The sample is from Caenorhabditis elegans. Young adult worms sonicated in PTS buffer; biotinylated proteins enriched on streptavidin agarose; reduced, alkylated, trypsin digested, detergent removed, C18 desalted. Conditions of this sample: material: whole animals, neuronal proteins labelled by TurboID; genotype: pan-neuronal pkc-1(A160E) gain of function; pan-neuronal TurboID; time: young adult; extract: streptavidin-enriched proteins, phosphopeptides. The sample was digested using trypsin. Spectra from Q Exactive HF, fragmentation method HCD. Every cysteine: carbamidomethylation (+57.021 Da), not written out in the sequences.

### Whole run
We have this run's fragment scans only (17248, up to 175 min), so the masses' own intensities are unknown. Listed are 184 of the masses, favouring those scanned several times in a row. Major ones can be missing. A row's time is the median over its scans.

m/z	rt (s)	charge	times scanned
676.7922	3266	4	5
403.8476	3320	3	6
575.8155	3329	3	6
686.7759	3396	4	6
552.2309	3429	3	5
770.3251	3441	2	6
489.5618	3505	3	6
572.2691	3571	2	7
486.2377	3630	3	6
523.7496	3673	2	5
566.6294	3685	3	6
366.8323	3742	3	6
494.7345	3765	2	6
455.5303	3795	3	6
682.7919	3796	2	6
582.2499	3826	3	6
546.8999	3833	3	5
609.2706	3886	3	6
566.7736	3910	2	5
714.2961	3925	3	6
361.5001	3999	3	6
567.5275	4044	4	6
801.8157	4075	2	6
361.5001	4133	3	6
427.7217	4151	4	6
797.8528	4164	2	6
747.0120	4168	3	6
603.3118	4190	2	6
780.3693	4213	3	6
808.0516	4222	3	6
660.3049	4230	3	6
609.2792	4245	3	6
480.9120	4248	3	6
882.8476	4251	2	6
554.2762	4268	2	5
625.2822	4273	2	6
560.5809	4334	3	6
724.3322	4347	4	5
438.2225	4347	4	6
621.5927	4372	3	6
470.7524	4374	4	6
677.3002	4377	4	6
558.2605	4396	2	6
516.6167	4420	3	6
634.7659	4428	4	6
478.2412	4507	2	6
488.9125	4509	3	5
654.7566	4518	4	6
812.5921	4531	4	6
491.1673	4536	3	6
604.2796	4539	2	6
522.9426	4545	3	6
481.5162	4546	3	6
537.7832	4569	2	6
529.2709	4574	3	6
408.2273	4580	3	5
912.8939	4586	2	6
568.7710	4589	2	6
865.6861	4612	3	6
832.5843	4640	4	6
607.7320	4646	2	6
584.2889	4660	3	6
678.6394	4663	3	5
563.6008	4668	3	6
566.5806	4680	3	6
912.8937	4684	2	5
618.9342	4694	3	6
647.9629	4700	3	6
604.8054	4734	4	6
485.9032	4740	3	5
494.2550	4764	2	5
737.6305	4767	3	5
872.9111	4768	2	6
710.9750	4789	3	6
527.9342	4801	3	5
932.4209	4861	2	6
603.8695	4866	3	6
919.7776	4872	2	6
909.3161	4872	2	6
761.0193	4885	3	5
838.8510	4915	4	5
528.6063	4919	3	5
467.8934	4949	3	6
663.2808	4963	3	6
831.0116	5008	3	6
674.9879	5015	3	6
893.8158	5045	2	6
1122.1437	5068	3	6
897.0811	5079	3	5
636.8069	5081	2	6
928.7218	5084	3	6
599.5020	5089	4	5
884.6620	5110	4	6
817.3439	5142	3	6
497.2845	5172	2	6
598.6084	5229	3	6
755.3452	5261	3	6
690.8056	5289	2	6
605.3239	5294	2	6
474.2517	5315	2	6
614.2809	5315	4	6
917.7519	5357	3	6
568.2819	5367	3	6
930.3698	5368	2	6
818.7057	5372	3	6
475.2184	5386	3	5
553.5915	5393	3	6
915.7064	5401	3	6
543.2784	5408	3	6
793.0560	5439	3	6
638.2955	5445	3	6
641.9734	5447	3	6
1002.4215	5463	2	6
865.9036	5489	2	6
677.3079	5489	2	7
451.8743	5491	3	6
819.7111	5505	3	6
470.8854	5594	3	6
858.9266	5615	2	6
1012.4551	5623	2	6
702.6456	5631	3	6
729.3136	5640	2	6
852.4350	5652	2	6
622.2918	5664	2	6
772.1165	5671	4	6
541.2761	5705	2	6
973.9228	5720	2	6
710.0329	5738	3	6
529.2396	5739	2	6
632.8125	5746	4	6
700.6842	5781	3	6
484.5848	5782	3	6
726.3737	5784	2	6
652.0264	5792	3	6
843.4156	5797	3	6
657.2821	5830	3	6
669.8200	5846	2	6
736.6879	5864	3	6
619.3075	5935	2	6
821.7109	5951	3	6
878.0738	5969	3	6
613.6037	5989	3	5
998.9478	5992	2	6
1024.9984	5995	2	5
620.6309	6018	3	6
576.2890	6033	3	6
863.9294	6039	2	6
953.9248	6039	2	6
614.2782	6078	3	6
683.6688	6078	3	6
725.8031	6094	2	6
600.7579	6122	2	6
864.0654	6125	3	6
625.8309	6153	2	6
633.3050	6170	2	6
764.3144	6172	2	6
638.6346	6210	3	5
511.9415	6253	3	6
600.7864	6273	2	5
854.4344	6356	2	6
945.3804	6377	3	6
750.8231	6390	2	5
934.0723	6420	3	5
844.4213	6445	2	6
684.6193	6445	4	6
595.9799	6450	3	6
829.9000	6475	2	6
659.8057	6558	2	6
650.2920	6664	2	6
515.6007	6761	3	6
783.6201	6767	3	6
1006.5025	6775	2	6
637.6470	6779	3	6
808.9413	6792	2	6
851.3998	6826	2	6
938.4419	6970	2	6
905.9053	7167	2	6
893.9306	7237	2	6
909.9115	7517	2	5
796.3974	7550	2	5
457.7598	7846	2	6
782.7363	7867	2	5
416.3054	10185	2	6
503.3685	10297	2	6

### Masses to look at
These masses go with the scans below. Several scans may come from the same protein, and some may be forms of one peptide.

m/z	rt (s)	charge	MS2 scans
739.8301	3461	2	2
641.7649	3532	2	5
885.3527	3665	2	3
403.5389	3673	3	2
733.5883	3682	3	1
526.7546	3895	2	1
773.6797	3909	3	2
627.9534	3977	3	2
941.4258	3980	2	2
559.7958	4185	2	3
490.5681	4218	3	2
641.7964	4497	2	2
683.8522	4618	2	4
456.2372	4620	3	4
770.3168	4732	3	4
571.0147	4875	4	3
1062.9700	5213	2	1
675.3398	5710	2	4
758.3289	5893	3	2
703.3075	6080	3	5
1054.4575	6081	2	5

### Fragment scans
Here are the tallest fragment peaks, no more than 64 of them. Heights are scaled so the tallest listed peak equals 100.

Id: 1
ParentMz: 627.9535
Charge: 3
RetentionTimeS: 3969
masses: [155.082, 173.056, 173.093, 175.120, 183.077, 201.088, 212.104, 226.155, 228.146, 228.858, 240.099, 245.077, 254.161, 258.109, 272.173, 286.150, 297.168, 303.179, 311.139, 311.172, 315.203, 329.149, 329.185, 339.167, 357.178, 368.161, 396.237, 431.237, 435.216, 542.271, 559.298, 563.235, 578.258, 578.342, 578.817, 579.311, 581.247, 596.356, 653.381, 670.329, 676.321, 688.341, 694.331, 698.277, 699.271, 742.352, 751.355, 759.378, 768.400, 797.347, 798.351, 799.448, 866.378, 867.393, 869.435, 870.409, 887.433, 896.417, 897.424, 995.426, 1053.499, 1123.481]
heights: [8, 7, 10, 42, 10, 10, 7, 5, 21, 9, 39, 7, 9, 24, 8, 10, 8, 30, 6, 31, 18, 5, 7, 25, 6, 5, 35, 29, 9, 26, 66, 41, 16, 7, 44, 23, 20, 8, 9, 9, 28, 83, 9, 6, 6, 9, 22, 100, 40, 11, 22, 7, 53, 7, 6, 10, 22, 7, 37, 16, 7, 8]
Ranking:
1. RAS(+79.97)VSLGDEQAEQQQR	0.99
Protein: IntraMembrane Protease (IMPAS) family (imp-3, A0A0K3AUD2)
Peak labels:
175.120	y1+
303.179	y2+
431.237	y3+
559.298	y4+
688.341	y5+
759.378	y6+
887.433	y7+
228.146	b2+
581.247	b5+
694.331	b6+
751.355	b7+
866.378	b8+
995.426	b9+
1123.481	b10+
286.150	y2-NH3+
542.271	y4-NH3+
670.329	y5-H2O+
742.352	y6-NH3+
869.435	y7-H2O+
870.409	y7-NH3+
435.216	y7-H2O++
297.168	b3-H3PO4+
396.237	b4-H3PO4+
563.235	b5-H2O+
596.356	b6-H3PO4+
676.321	b6-H2O+
653.381	b7-H3PO4+
768.400	b8-H3PO4+
173.056	internal GD
173.093	internal AE-CO
183.077	internal AE-H2O
201.088	internal AE
240.099	internal EQ-H2O
245.077	internal DE
258.109	internal EQ
311.139	internal EQA-H2O
329.149	internal EQA

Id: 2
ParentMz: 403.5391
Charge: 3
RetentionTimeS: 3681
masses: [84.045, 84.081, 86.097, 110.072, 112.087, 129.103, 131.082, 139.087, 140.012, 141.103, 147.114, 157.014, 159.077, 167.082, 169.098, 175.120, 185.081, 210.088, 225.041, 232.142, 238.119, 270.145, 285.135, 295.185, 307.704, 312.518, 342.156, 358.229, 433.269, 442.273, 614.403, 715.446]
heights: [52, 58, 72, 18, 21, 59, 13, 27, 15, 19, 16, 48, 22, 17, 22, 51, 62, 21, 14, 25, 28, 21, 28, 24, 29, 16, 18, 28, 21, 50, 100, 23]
Ranking:
1. ASS(+79.97)PATPTLKR	0.95
Protein: Serine/arginine repetitive matrix protein 2-like (CELE_F49C12.15, G5EEX7)
Peak labels:
175.120	y1+
614.403	y5+
307.704	y5++
715.446	y6+
358.229	y6++
442.273	y8++
295.185	y8+++
159.077	b2+
433.269	y8-H2O++
131.082	a2+
270.145	internal PAT
84.081	imm K-NH3
86.097	imm L/I
112.087	imm R-NH3

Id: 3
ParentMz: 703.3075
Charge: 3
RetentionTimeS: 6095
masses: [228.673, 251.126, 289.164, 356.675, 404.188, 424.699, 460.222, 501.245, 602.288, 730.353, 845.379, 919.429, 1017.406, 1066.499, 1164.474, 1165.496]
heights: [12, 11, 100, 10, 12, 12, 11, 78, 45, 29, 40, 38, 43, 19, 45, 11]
Ranking:
1. (-17.03)-QIS(+79.97)PDRADAFVDQTPDNR	0.99
Protein: Splicing factor 3B subunit 1 domain-containing protein (sftb-1, G5EEQ8)
Peak labels:
289.164	y2+
404.188	y3+
501.245	y4+
251.126	y4++
602.288	y5+
730.353	y6+
845.379	y7+
1017.406	b9+
1164.474	b10+
356.675	y6-H2O++
424.699	b8-H3PO4++
919.429	b9-H3PO4+
460.222	b9-H3PO4++
1066.499	b10-H3PO4+

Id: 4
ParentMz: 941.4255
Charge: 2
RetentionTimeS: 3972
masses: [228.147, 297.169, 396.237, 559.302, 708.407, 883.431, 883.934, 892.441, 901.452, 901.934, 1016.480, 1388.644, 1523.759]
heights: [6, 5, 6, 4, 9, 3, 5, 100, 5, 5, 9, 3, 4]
Ranking:
1. RAS(+79.97)VSLGDEQAEQQQR	0.85
Protein: IntraMembrane Protease (IMPAS) family (imp-3, A0A0K3AUD2)
Peak labels:
559.302	y4+
1016.480	y8+
1388.644	y12+
228.147	b2+
297.169	b3-H3PO4+
396.237	b4-H3PO4+
892.441	precursor-H3PO4++

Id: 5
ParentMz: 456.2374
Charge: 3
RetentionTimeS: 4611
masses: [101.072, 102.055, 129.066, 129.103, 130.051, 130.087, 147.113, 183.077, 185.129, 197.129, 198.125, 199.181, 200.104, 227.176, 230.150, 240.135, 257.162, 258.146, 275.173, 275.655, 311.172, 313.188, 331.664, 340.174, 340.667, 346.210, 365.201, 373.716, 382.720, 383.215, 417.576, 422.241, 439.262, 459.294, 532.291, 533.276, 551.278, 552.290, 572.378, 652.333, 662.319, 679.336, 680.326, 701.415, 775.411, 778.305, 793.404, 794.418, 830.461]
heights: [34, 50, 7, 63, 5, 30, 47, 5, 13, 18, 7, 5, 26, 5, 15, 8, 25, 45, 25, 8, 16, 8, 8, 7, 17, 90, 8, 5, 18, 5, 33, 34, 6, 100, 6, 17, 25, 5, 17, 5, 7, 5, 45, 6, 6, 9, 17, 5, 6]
Ranking:
1. QLS(+79.97)KEEILAQK	0.99
Protein: Tyrosine decarboxylase (tdc-1, Q95ZS2)
Peak labels:
147.113	y1+
275.173	y2+
346.210	y3+
459.294	y4+
230.150	y4++
572.378	y5+
701.415	y6+
830.461	y7+
129.103	y1-H2O+
130.087	y1-NH3+
257.162	y2-H2O+
258.146	y2-NH3+
311.172	b3-H3PO4+
439.262	b4-H3PO4+
778.305	b6-NH3+
101.072	a1+
185.129	internal LA
199.181	internal IL-CO
200.104	internal AQ
227.176	internal IL
313.188	internal LAQ
102.055	imm E

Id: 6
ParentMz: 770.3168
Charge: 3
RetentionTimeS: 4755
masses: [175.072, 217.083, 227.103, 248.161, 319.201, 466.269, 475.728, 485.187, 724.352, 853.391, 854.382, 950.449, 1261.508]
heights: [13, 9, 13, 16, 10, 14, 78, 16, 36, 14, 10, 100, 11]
Ranking:
1. SSTDLNKSS(+79.97)DDEPEEEFATK	0.40
2. SSTDLNKS(+79.97)SDDEPEEEFATK	0.35
3. SST(+79.97)DLNKSSDDEPEEEFATK	0.10
Protein: Serine/arginine repetitive matrix protein 2-like (CELE_F49C12.15, G5EEX7)
Peak labels under the best match:
248.161	y2+
319.201	y3+
466.269	y4+
724.352	y6+
853.391	y7+
950.449	y8+
475.728	y8++
175.072	b2+
854.382	y15-H3PO4++
1261.508	b12-H3PO4+
217.083	internal TD
227.103	internal EP
485.187	internal EPEE

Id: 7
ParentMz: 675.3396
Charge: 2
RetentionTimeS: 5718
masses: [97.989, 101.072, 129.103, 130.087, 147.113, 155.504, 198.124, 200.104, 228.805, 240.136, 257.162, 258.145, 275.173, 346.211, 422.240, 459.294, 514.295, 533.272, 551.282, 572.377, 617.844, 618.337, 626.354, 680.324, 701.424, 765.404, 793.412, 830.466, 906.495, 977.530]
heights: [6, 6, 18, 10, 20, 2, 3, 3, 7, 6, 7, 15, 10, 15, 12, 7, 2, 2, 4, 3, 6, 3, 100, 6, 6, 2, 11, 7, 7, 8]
Relative to scan 5, this peptide measures about 17.03 Da lighter. The peaks in common include that scan's y1+, y2+, y3+, y4+, y5+, y6+ and y7+.
Ranking:
1. (-17.03)-QLS(+79.97)KEEILAQK	0.99
Protein: Tyrosine decarboxylase (tdc-1, Q95ZS2)
Peak labels:
147.113	y1+
275.173	y2+
346.211	y3+
459.294	y4+
572.377	y5+
701.424	y6+
830.466	y7+
129.103	y1-H2O+
130.087	y1-NH3+
257.162	y2-H2O+
258.145	y2-NH3+
514.295	y9-H3PO4++
422.240	b4-H3PO4+
551.282	b5-H3PO4+
680.324	b6-H3PO4+
793.412	b7-H3PO4+
906.495	b8-H3PO4+
977.530	b9-H3PO4+
626.354	precursor-H3PO4++
200.104	internal AQ
101.072	imm Q

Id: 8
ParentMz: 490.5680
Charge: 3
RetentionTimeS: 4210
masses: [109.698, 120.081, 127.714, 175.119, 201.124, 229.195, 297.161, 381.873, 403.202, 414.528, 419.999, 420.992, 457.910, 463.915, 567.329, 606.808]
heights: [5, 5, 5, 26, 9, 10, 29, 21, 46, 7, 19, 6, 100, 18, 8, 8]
Ranking:
1. VEIRS(+79.97)PDRFDR	0.90
Protein: Isoform b of Serine/threonine-protein kinase spk-1 (spk-1, Q03563-2) (or a close relative)
Peak labels:
175.119	y1+
297.161	y4++
403.202	y6++
414.528	y9+++
567.329	b5-H3PO4+
201.124	a2+
457.910	precursor-H3PO4+++
120.081	imm F

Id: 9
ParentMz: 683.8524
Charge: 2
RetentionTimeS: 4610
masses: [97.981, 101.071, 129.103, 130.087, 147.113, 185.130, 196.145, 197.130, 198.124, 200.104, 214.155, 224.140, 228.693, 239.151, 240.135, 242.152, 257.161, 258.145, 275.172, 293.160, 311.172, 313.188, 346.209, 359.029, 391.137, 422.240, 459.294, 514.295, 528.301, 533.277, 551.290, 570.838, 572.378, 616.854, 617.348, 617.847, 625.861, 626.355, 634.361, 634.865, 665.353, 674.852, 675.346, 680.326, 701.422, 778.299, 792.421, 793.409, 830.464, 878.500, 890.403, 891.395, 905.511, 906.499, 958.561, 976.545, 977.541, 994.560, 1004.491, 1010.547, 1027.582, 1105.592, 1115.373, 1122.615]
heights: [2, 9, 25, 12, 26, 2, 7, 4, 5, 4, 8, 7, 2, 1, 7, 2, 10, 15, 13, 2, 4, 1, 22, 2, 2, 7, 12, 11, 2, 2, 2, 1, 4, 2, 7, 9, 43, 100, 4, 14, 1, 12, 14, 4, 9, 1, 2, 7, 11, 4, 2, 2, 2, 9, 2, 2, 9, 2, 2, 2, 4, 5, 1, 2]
The same neutral mass as scan 5, in a different charge state and at about the same time. The peaks in common include that scan's y1+, y2+, y3+, y4+, y5+, y6+ and y7+.
Ranking:
1. QLS(+79.97)KEEILAQK	0.99
Protein: Tyrosine decarboxylase (tdc-1, Q95ZS2)
Peak labels:
147.113	y1+
275.172	y2+
346.209	y3+
459.294	y4+
572.378	y5+
701.422	y6+
830.464	y7+
958.561	y8+
242.152	b2+
129.103	y1-H2O+
130.087	y1-NH3+
257.161	y2-H2O+
258.145	y2-NH3+
1027.582	y9-H3PO4+
514.295	y9-H3PO4++
570.838	y10-H3PO4++
224.140	b2-H2O+
311.172	b3-H3PO4+
391.137	b3-H2O+
778.299	b6-NH3+
890.403	b7-H2O+
891.395	b7-NH3+
994.560	b9-H3PO4+
1122.615	b10-H3PO4+
101.071	a1+
214.155	a2+
634.865	precursor-H3PO4++
674.852	precursor-H2O++
675.346	precursor-NH3++
185.130	internal LA
200.104	internal AQ
313.188	internal LAQ

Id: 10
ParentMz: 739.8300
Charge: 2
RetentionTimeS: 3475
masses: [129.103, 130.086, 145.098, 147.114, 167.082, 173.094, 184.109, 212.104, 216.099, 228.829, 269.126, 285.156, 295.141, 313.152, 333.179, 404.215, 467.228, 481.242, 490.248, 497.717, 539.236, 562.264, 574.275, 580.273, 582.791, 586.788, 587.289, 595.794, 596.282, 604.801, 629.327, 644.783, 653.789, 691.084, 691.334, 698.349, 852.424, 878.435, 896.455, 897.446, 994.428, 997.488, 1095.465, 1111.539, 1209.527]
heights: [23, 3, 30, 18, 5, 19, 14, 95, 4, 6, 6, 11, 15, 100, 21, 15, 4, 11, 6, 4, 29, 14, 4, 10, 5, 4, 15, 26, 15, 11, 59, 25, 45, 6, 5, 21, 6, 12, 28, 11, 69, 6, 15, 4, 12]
Ranking:
1. TAPNTPTS(+79.97)PQAGEK	0.98
Protein: Isoform b of Serine/threonine-protein kinase spk-1 (spk-1, Q03563-2) (or a close relative)
Peak labels:
147.114	y1+
333.179	y3+
404.215	y4+
629.327	y6+
994.428	y9+
497.717	y9++
1095.465	y10+
1209.527	y11+
653.789	y12++
173.094	b2+
129.103	y1-H2O+
130.086	y1-NH3+
698.349	y7-H3PO4+
896.455	y9-H3PO4+
997.488	y10-H3PO4+
539.236	y10-H2O++
1111.539	y11-H3PO4+
604.801	y12-H3PO4++
644.783	y12-H2O++
467.228	b5-H2O+
145.098	a2+
184.109	internal PN-CO
212.104	internal PN
216.099	internal NT
295.141	internal PNT-H2O
313.152	internal PNT

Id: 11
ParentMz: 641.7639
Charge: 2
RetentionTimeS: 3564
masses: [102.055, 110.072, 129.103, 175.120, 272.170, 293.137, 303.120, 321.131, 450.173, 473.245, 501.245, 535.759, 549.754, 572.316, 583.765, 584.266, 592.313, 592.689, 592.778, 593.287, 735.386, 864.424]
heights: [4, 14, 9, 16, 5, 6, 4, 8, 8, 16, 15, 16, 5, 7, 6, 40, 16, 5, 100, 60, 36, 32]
Ranking:
1. NS(+79.97)HEYVNSPR	0.99
Protein: Tight junction protein ZO-1 (zoo-1, Q8I103)
Peak labels:
175.120	y1+
272.170	y2+
473.245	y4+
572.316	y5+
735.386	y6+
864.424	y7+
501.245	y8++
535.759	y9-H3PO4++
321.131	b3-H3PO4+
450.173	b4-H3PO4+
592.778	precursor-H3PO4++
102.055	imm E
110.072	imm H

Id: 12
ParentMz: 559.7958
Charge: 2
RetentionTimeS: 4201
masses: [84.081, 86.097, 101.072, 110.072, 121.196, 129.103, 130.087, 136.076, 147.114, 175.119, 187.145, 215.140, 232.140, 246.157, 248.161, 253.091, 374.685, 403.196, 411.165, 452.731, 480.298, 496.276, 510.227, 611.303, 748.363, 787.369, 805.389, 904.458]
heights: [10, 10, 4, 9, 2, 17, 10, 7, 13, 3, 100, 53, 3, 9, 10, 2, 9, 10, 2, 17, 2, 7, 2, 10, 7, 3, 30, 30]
Ranking: no peptide assigned

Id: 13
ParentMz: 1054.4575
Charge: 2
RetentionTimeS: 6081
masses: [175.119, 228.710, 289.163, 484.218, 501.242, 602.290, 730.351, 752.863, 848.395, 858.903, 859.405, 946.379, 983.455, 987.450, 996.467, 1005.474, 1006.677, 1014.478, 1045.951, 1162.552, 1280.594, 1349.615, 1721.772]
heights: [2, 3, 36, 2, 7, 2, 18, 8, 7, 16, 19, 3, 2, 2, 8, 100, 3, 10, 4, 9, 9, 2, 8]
Same neutral mass as scan 3, at another charge and at about the same time. The peaks in common include scan 3's y2+, y4+, y5+ and y6+.
Ranking:
1. (-17.03)-QIS(+79.97)PDRADAFVDQTPDNR	0.90
Protein: Splicing factor 3B subunit 1 domain-containing protein (sftb-1, G5EEQ8)
Peak labels:
175.119	y1+
289.163	y2+
501.242	y4+
602.290	y5+
730.351	y6+
1162.552	y10+
752.863	y13++
858.903	y15++
946.379	b8+
484.218	y4-NH3+
848.395	b8-H3PO4+
1280.594	b12-H3PO4+
1721.772	b16-H3PO4+
1005.474	precursor-H3PO4++
1045.951	precursor-NH3++
859.405	y15++ M+1

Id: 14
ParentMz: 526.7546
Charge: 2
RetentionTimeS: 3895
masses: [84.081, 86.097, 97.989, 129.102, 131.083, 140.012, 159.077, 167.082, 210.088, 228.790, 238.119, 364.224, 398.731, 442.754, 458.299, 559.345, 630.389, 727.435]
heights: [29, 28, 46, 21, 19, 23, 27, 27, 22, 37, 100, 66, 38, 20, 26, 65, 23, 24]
Relative to scan 2, the neutral mass is about 156.10 Da lighter. The peaks in common include that scan's b2+. Moved by the same mass, divided by the ion's charge: that scan's y5+ to 458.299 (y4+ here), y6+ to 559.345 (y5+ here), y8++ to 364.224 (y7++ here).
Ranking:
1. ASS(+79.97)PATPTLK	0.98
Protein: Serine/arginine repetitive matrix protein 2-like (CELE_F49C12.15, G5EEX7)
Peak labels:
458.299	y4+
559.345	y5+
630.389	y6+
727.435	y7+
364.224	y7++
159.077	b2+
129.102	y1-H2O+
398.731	y8-H3PO4++
131.083	a2+
84.081	imm K-NH3
86.097	imm L/I

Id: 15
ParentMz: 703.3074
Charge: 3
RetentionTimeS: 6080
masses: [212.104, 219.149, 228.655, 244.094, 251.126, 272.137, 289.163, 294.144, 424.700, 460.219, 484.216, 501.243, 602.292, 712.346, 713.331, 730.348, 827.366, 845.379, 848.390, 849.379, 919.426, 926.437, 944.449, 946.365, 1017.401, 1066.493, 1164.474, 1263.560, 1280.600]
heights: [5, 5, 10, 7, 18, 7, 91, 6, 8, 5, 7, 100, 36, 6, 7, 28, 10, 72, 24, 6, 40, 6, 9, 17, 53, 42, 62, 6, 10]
The same neutral mass as scan 13, in a different charge state and at about the same time. The peaks in common include that scan's b8+, y2+, y4+, y5+ and y6+.
Ranking:
1. (-17.03)-QIS(+79.97)PDRADAFVDQTPDNR	0.99
Protein: Splicing factor 3B subunit 1 domain-containing protein (sftb-1, G5EEQ8)
Peak labels:
289.163	y2+
501.243	y4+
251.126	y4++
602.292	y5+
730.348	y6+
845.379	y7+
944.449	y8+
946.365	b8+
1017.401	b9+
1164.474	b10+
1263.560	b11+
272.137	y2-NH3+
484.216	y4-NH3+
712.346	y6-H2O+
713.331	y6-NH3+
827.366	y7-H2O+
926.437	y8-H2O+
294.144	b3-H3PO4+
848.390	b8-H3PO4+
424.700	b8-H3PO4++
919.426	b9-H3PO4+
460.219	b9-H3PO4++
1066.493	b10-H3PO4+
1280.600	b12-H3PO4+
244.094	internal DQ

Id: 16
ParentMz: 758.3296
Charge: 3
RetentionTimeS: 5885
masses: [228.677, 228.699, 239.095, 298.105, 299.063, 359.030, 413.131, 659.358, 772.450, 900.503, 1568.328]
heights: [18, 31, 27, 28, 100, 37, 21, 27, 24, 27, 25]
Ranking:
1. (+42.01)-AS(+79.97)DDEEDFTQLQINQNRK	0.90
Protein: RNA helicase (CELE_Y94H6A.5, Q688Z3)
Peak labels:
659.358	y5+
772.450	y6+
900.503	y7+
298.105	b3-H3PO4+
413.131	b4-H3PO4+

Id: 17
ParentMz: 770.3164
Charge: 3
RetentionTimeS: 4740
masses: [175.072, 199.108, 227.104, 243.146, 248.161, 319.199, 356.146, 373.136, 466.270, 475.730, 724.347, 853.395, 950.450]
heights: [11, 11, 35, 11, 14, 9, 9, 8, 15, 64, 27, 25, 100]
Ranking:
1. SSTDLNKSS(+79.97)DDEPEEEFATK	0.25
2. SST(+79.97)DLNKSSDDEPEEEFATK	0.25
3. SSTDLNKS(+79.97)SDDEPEEEFATK	0.25
4. S(+79.97)STDLNKSSDDEPEEEFATK	0.05
Protein: Serine/arginine repetitive matrix protein 2-like (CELE_F49C12.15, G5EEX7)
Peak labels under the best match:
248.161	y2+
319.199	y3+
466.270	y4+
724.347	y6+
853.395	y7+
950.450	y8+
475.730	y8++
175.072	b2+
373.136	b4-H2O+
199.108	internal EP-CO
227.104	internal EP
243.146	internal NK
356.146	internal EPE

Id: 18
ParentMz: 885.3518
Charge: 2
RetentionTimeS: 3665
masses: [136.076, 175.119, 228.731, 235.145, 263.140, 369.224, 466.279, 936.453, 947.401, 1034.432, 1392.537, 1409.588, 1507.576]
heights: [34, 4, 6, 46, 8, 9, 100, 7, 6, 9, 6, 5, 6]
Ranking:
1. YVDDNESGQDT(+79.97)PPPR	0.90
2. YVDDNES(+79.97)GQDTPPPR	0.05
Protein: IntraMembrane Protease (IMPAS) family (imp-3, A0A0K3AUD2)
Peak labels under the best match:
175.119	y1+
369.224	y3+
466.279	y4+
947.401	y8+
1034.432	y9+
1392.537	y12+
1507.576	y13+
263.140	b2+
936.453	y9-H3PO4+
1409.588	y13-H3PO4+
235.145	a2+
136.076	imm Y

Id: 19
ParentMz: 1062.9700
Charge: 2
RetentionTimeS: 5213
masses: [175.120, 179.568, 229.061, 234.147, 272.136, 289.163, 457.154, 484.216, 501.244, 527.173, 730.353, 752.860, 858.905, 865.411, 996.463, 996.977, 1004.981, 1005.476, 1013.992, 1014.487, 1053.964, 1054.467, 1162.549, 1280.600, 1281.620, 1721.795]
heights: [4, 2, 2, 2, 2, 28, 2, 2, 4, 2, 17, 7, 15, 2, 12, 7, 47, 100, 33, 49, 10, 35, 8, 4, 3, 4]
Against scan 3, the neutral mass is about 17.02 Da heavier. Shared peaks include that scan's y2+, y4+ and y6+.
Ranking:
1. QIS(+79.97)PDRADAFVDQTPDNR	0.90
Protein: Splicing factor 3B subunit 1 domain-containing protein (sftb-1, G5EEQ8)
Peak labels:
175.120	y1+
289.163	y2+
501.244	y4+
730.353	y6+
1162.549	y10+
752.860	y13++
858.905	y15++
272.136	y2-NH3+
484.216	y4-NH3+
865.411	b8-H3PO4+
1013.992	precursor-H3PO4++
1053.964	precursor-H2O++
1054.467	precursor-NH3++
1014.487	precursor-H3PO4++ M+1

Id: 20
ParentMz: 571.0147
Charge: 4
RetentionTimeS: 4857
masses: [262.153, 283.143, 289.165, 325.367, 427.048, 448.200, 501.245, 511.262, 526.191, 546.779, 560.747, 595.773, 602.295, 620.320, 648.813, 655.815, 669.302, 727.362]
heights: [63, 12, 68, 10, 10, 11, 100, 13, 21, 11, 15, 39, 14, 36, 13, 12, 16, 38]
Compared with scan 3, this peptide measures about 173.13 Da heavier. Shared peaks include that scan's y2+, y4+ and y5+.
Ranking:
1. RQIS(+79.97)PDRADAFVDQTPDNR	0.90
Protein: Splicing factor 3B subunit 1 domain-containing protein (sftb-1, G5EEQ8)
Peak labels:
289.165	y2+
501.245	y4+
602.295	y5+
595.773	b10++
669.302	b11++
511.262	b9-H3PO4++
546.779	b10-H3PO4++
620.320	b11-H3PO4++
727.362	b13-H3PO4++

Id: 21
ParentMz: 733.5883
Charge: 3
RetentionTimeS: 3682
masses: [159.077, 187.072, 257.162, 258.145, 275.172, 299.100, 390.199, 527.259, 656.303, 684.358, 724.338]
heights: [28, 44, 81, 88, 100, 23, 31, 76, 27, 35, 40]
Ranking:
1. ADNDS(+79.97)EDEEEDDVEHDQK	0.90
Protein: Chitin-binding domain protein cbd-1 (cbd-1, O45599)
Peak labels:
275.172	y2+
390.199	y3+
527.259	y4+
656.303	y5+
187.072	b2+
257.162	y2-H2O+
258.145	y2-NH3+
159.077	a2+

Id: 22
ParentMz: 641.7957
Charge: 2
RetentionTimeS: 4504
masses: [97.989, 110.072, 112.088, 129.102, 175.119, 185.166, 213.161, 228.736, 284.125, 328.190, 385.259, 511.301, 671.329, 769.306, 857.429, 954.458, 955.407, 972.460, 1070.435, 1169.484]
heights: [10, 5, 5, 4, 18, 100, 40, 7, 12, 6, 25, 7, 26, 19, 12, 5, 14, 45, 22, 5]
Ranking:
1. IVDSVCGS(+79.97)PIR	0.99
Protein: PUM-HD domain-containing protein (puf-8, Q09487)
Peak labels:
175.119	y1+
385.259	y3+
769.306	y6+
955.407	y8+
1070.435	y9+
213.161	b2+
328.190	b3+
511.301	y5-H3PO4+
671.329	y6-H3PO4+
857.429	y8-H3PO4+
972.460	y9-H3PO4+
185.166	a2+
112.088	imm R-NH3

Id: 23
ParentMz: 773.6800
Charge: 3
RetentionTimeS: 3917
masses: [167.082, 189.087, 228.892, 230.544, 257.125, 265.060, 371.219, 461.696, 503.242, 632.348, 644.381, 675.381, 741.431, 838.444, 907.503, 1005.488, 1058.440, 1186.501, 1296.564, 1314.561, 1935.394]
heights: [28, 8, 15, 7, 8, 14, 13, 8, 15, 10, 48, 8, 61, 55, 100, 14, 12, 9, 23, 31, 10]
Ranking:
1. ESTSEAHSTQQQPS(+79.97)PPLTSAR	0.90
Protein: Rab GTPase-activating protein eat-17 (eat-17, S6F527)
Peak labels:
644.381	y6+
741.431	y7+
371.219	y7++
1005.488	y9+
503.242	y9++
1058.440	b10+
1186.501	b11+
1314.561	b12+
907.503	y9-H3PO4+
1296.564	b12-H2O+
189.087	a2+
257.125	internal QQ
265.060	internal PS(+79.97)

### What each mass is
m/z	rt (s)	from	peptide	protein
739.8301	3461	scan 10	TAPNTPTS(+79.97)PQAGEK	spk-1 (or a close relative)
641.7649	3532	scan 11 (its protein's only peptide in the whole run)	NS(+79.97)HEYVNSPR	zoo-1 (rests on one peptide)
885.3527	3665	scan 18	YVDDNESGQDT(+79.97)PPPR (site uncertain)	imp-3
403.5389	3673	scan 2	ASS(+79.97)PATPTLKR	Serine/arginine repetitive matrix protein 2-like (G5EEX7)
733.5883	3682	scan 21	ADNDS(+79.97)EDEEEDDVEHDQK	cbd-1
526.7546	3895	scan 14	ASS(+79.97)PATPTLK	Serine/arginine repetitive matrix protein 2-like (G5EEX7)
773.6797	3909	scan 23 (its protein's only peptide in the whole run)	ESTSEAHSTQQQPS(+79.97)PPLTSAR	eat-17 (rests on one peptide)
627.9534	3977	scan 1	RAS(+79.97)VSLGDEQAEQQQR	imp-3
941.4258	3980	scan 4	RAS(+79.97)VSLGDEQAEQQQR	imp-3
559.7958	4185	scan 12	unassigned	-
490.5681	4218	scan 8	VEIRS(+79.97)PDRFDR	spk-1 (or a close relative)
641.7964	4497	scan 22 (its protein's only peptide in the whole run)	IVDSVCGS(+79.97)PIR	puf-8 (rests on one peptide)
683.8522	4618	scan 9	QLS(+79.97)KEEILAQK	tdc-1
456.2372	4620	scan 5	QLS(+79.97)KEEILAQK	tdc-1
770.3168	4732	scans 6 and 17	SSTDLNKSS(+79.97)DDEPEEEFATK (site uncertain)	Serine/arginine repetitive matrix protein 2-like (G5EEX7)
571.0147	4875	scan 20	RQIS(+79.97)PDRADAFVDQTPDNR	sftb-1
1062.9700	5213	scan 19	QIS(+79.97)PDRADAFVDQTPDNR	sftb-1
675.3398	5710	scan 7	(-17.03)-QLS(+79.97)KEEILAQK	tdc-1
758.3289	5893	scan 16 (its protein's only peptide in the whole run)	(+42.01)-AS(+79.97)DDEEDFTQLQINQNRK	RNA helicase (Q688Z3) (rests on one peptide)
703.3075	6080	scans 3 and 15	(-17.03)-QIS(+79.97)PDRADAFVDQTPDNR	sftb-1
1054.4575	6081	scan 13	(-17.03)-QIS(+79.97)PDRADAFVDQTPDNR	sftb-1

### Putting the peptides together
- Scans 1, 4 and 18: 2 peptides of IntraMembrane Protease (IMPAS) family (imp-3, A0A0K3AUD2). These scans cover residues 120-135 and 168-182 of its 530 residues.
- Scans 2, 6, 14 and 17: 3 peptides of Serine/arginine repetitive matrix protein 2-like (CELE_F49C12.15, G5EEX7). These scans cover residues 251-270 and 731-741 of its 869 residues.
- Scans 3, 13, 15, 19 and 20: 2 peptides of Splicing factor 3B subunit 1 domain-containing protein (sftb-1, G5EEQ8). These scans cover residues 131-149 of its 1322 residues.
- Scans 8 and 10: 2 peptides of Isoform b of Serine/threonine-protein kinase spk-1 (spk-1, Q03563-2). These scans cover residues 27-40 and 391-401 of its 698 residues. Each could also come from a close relative.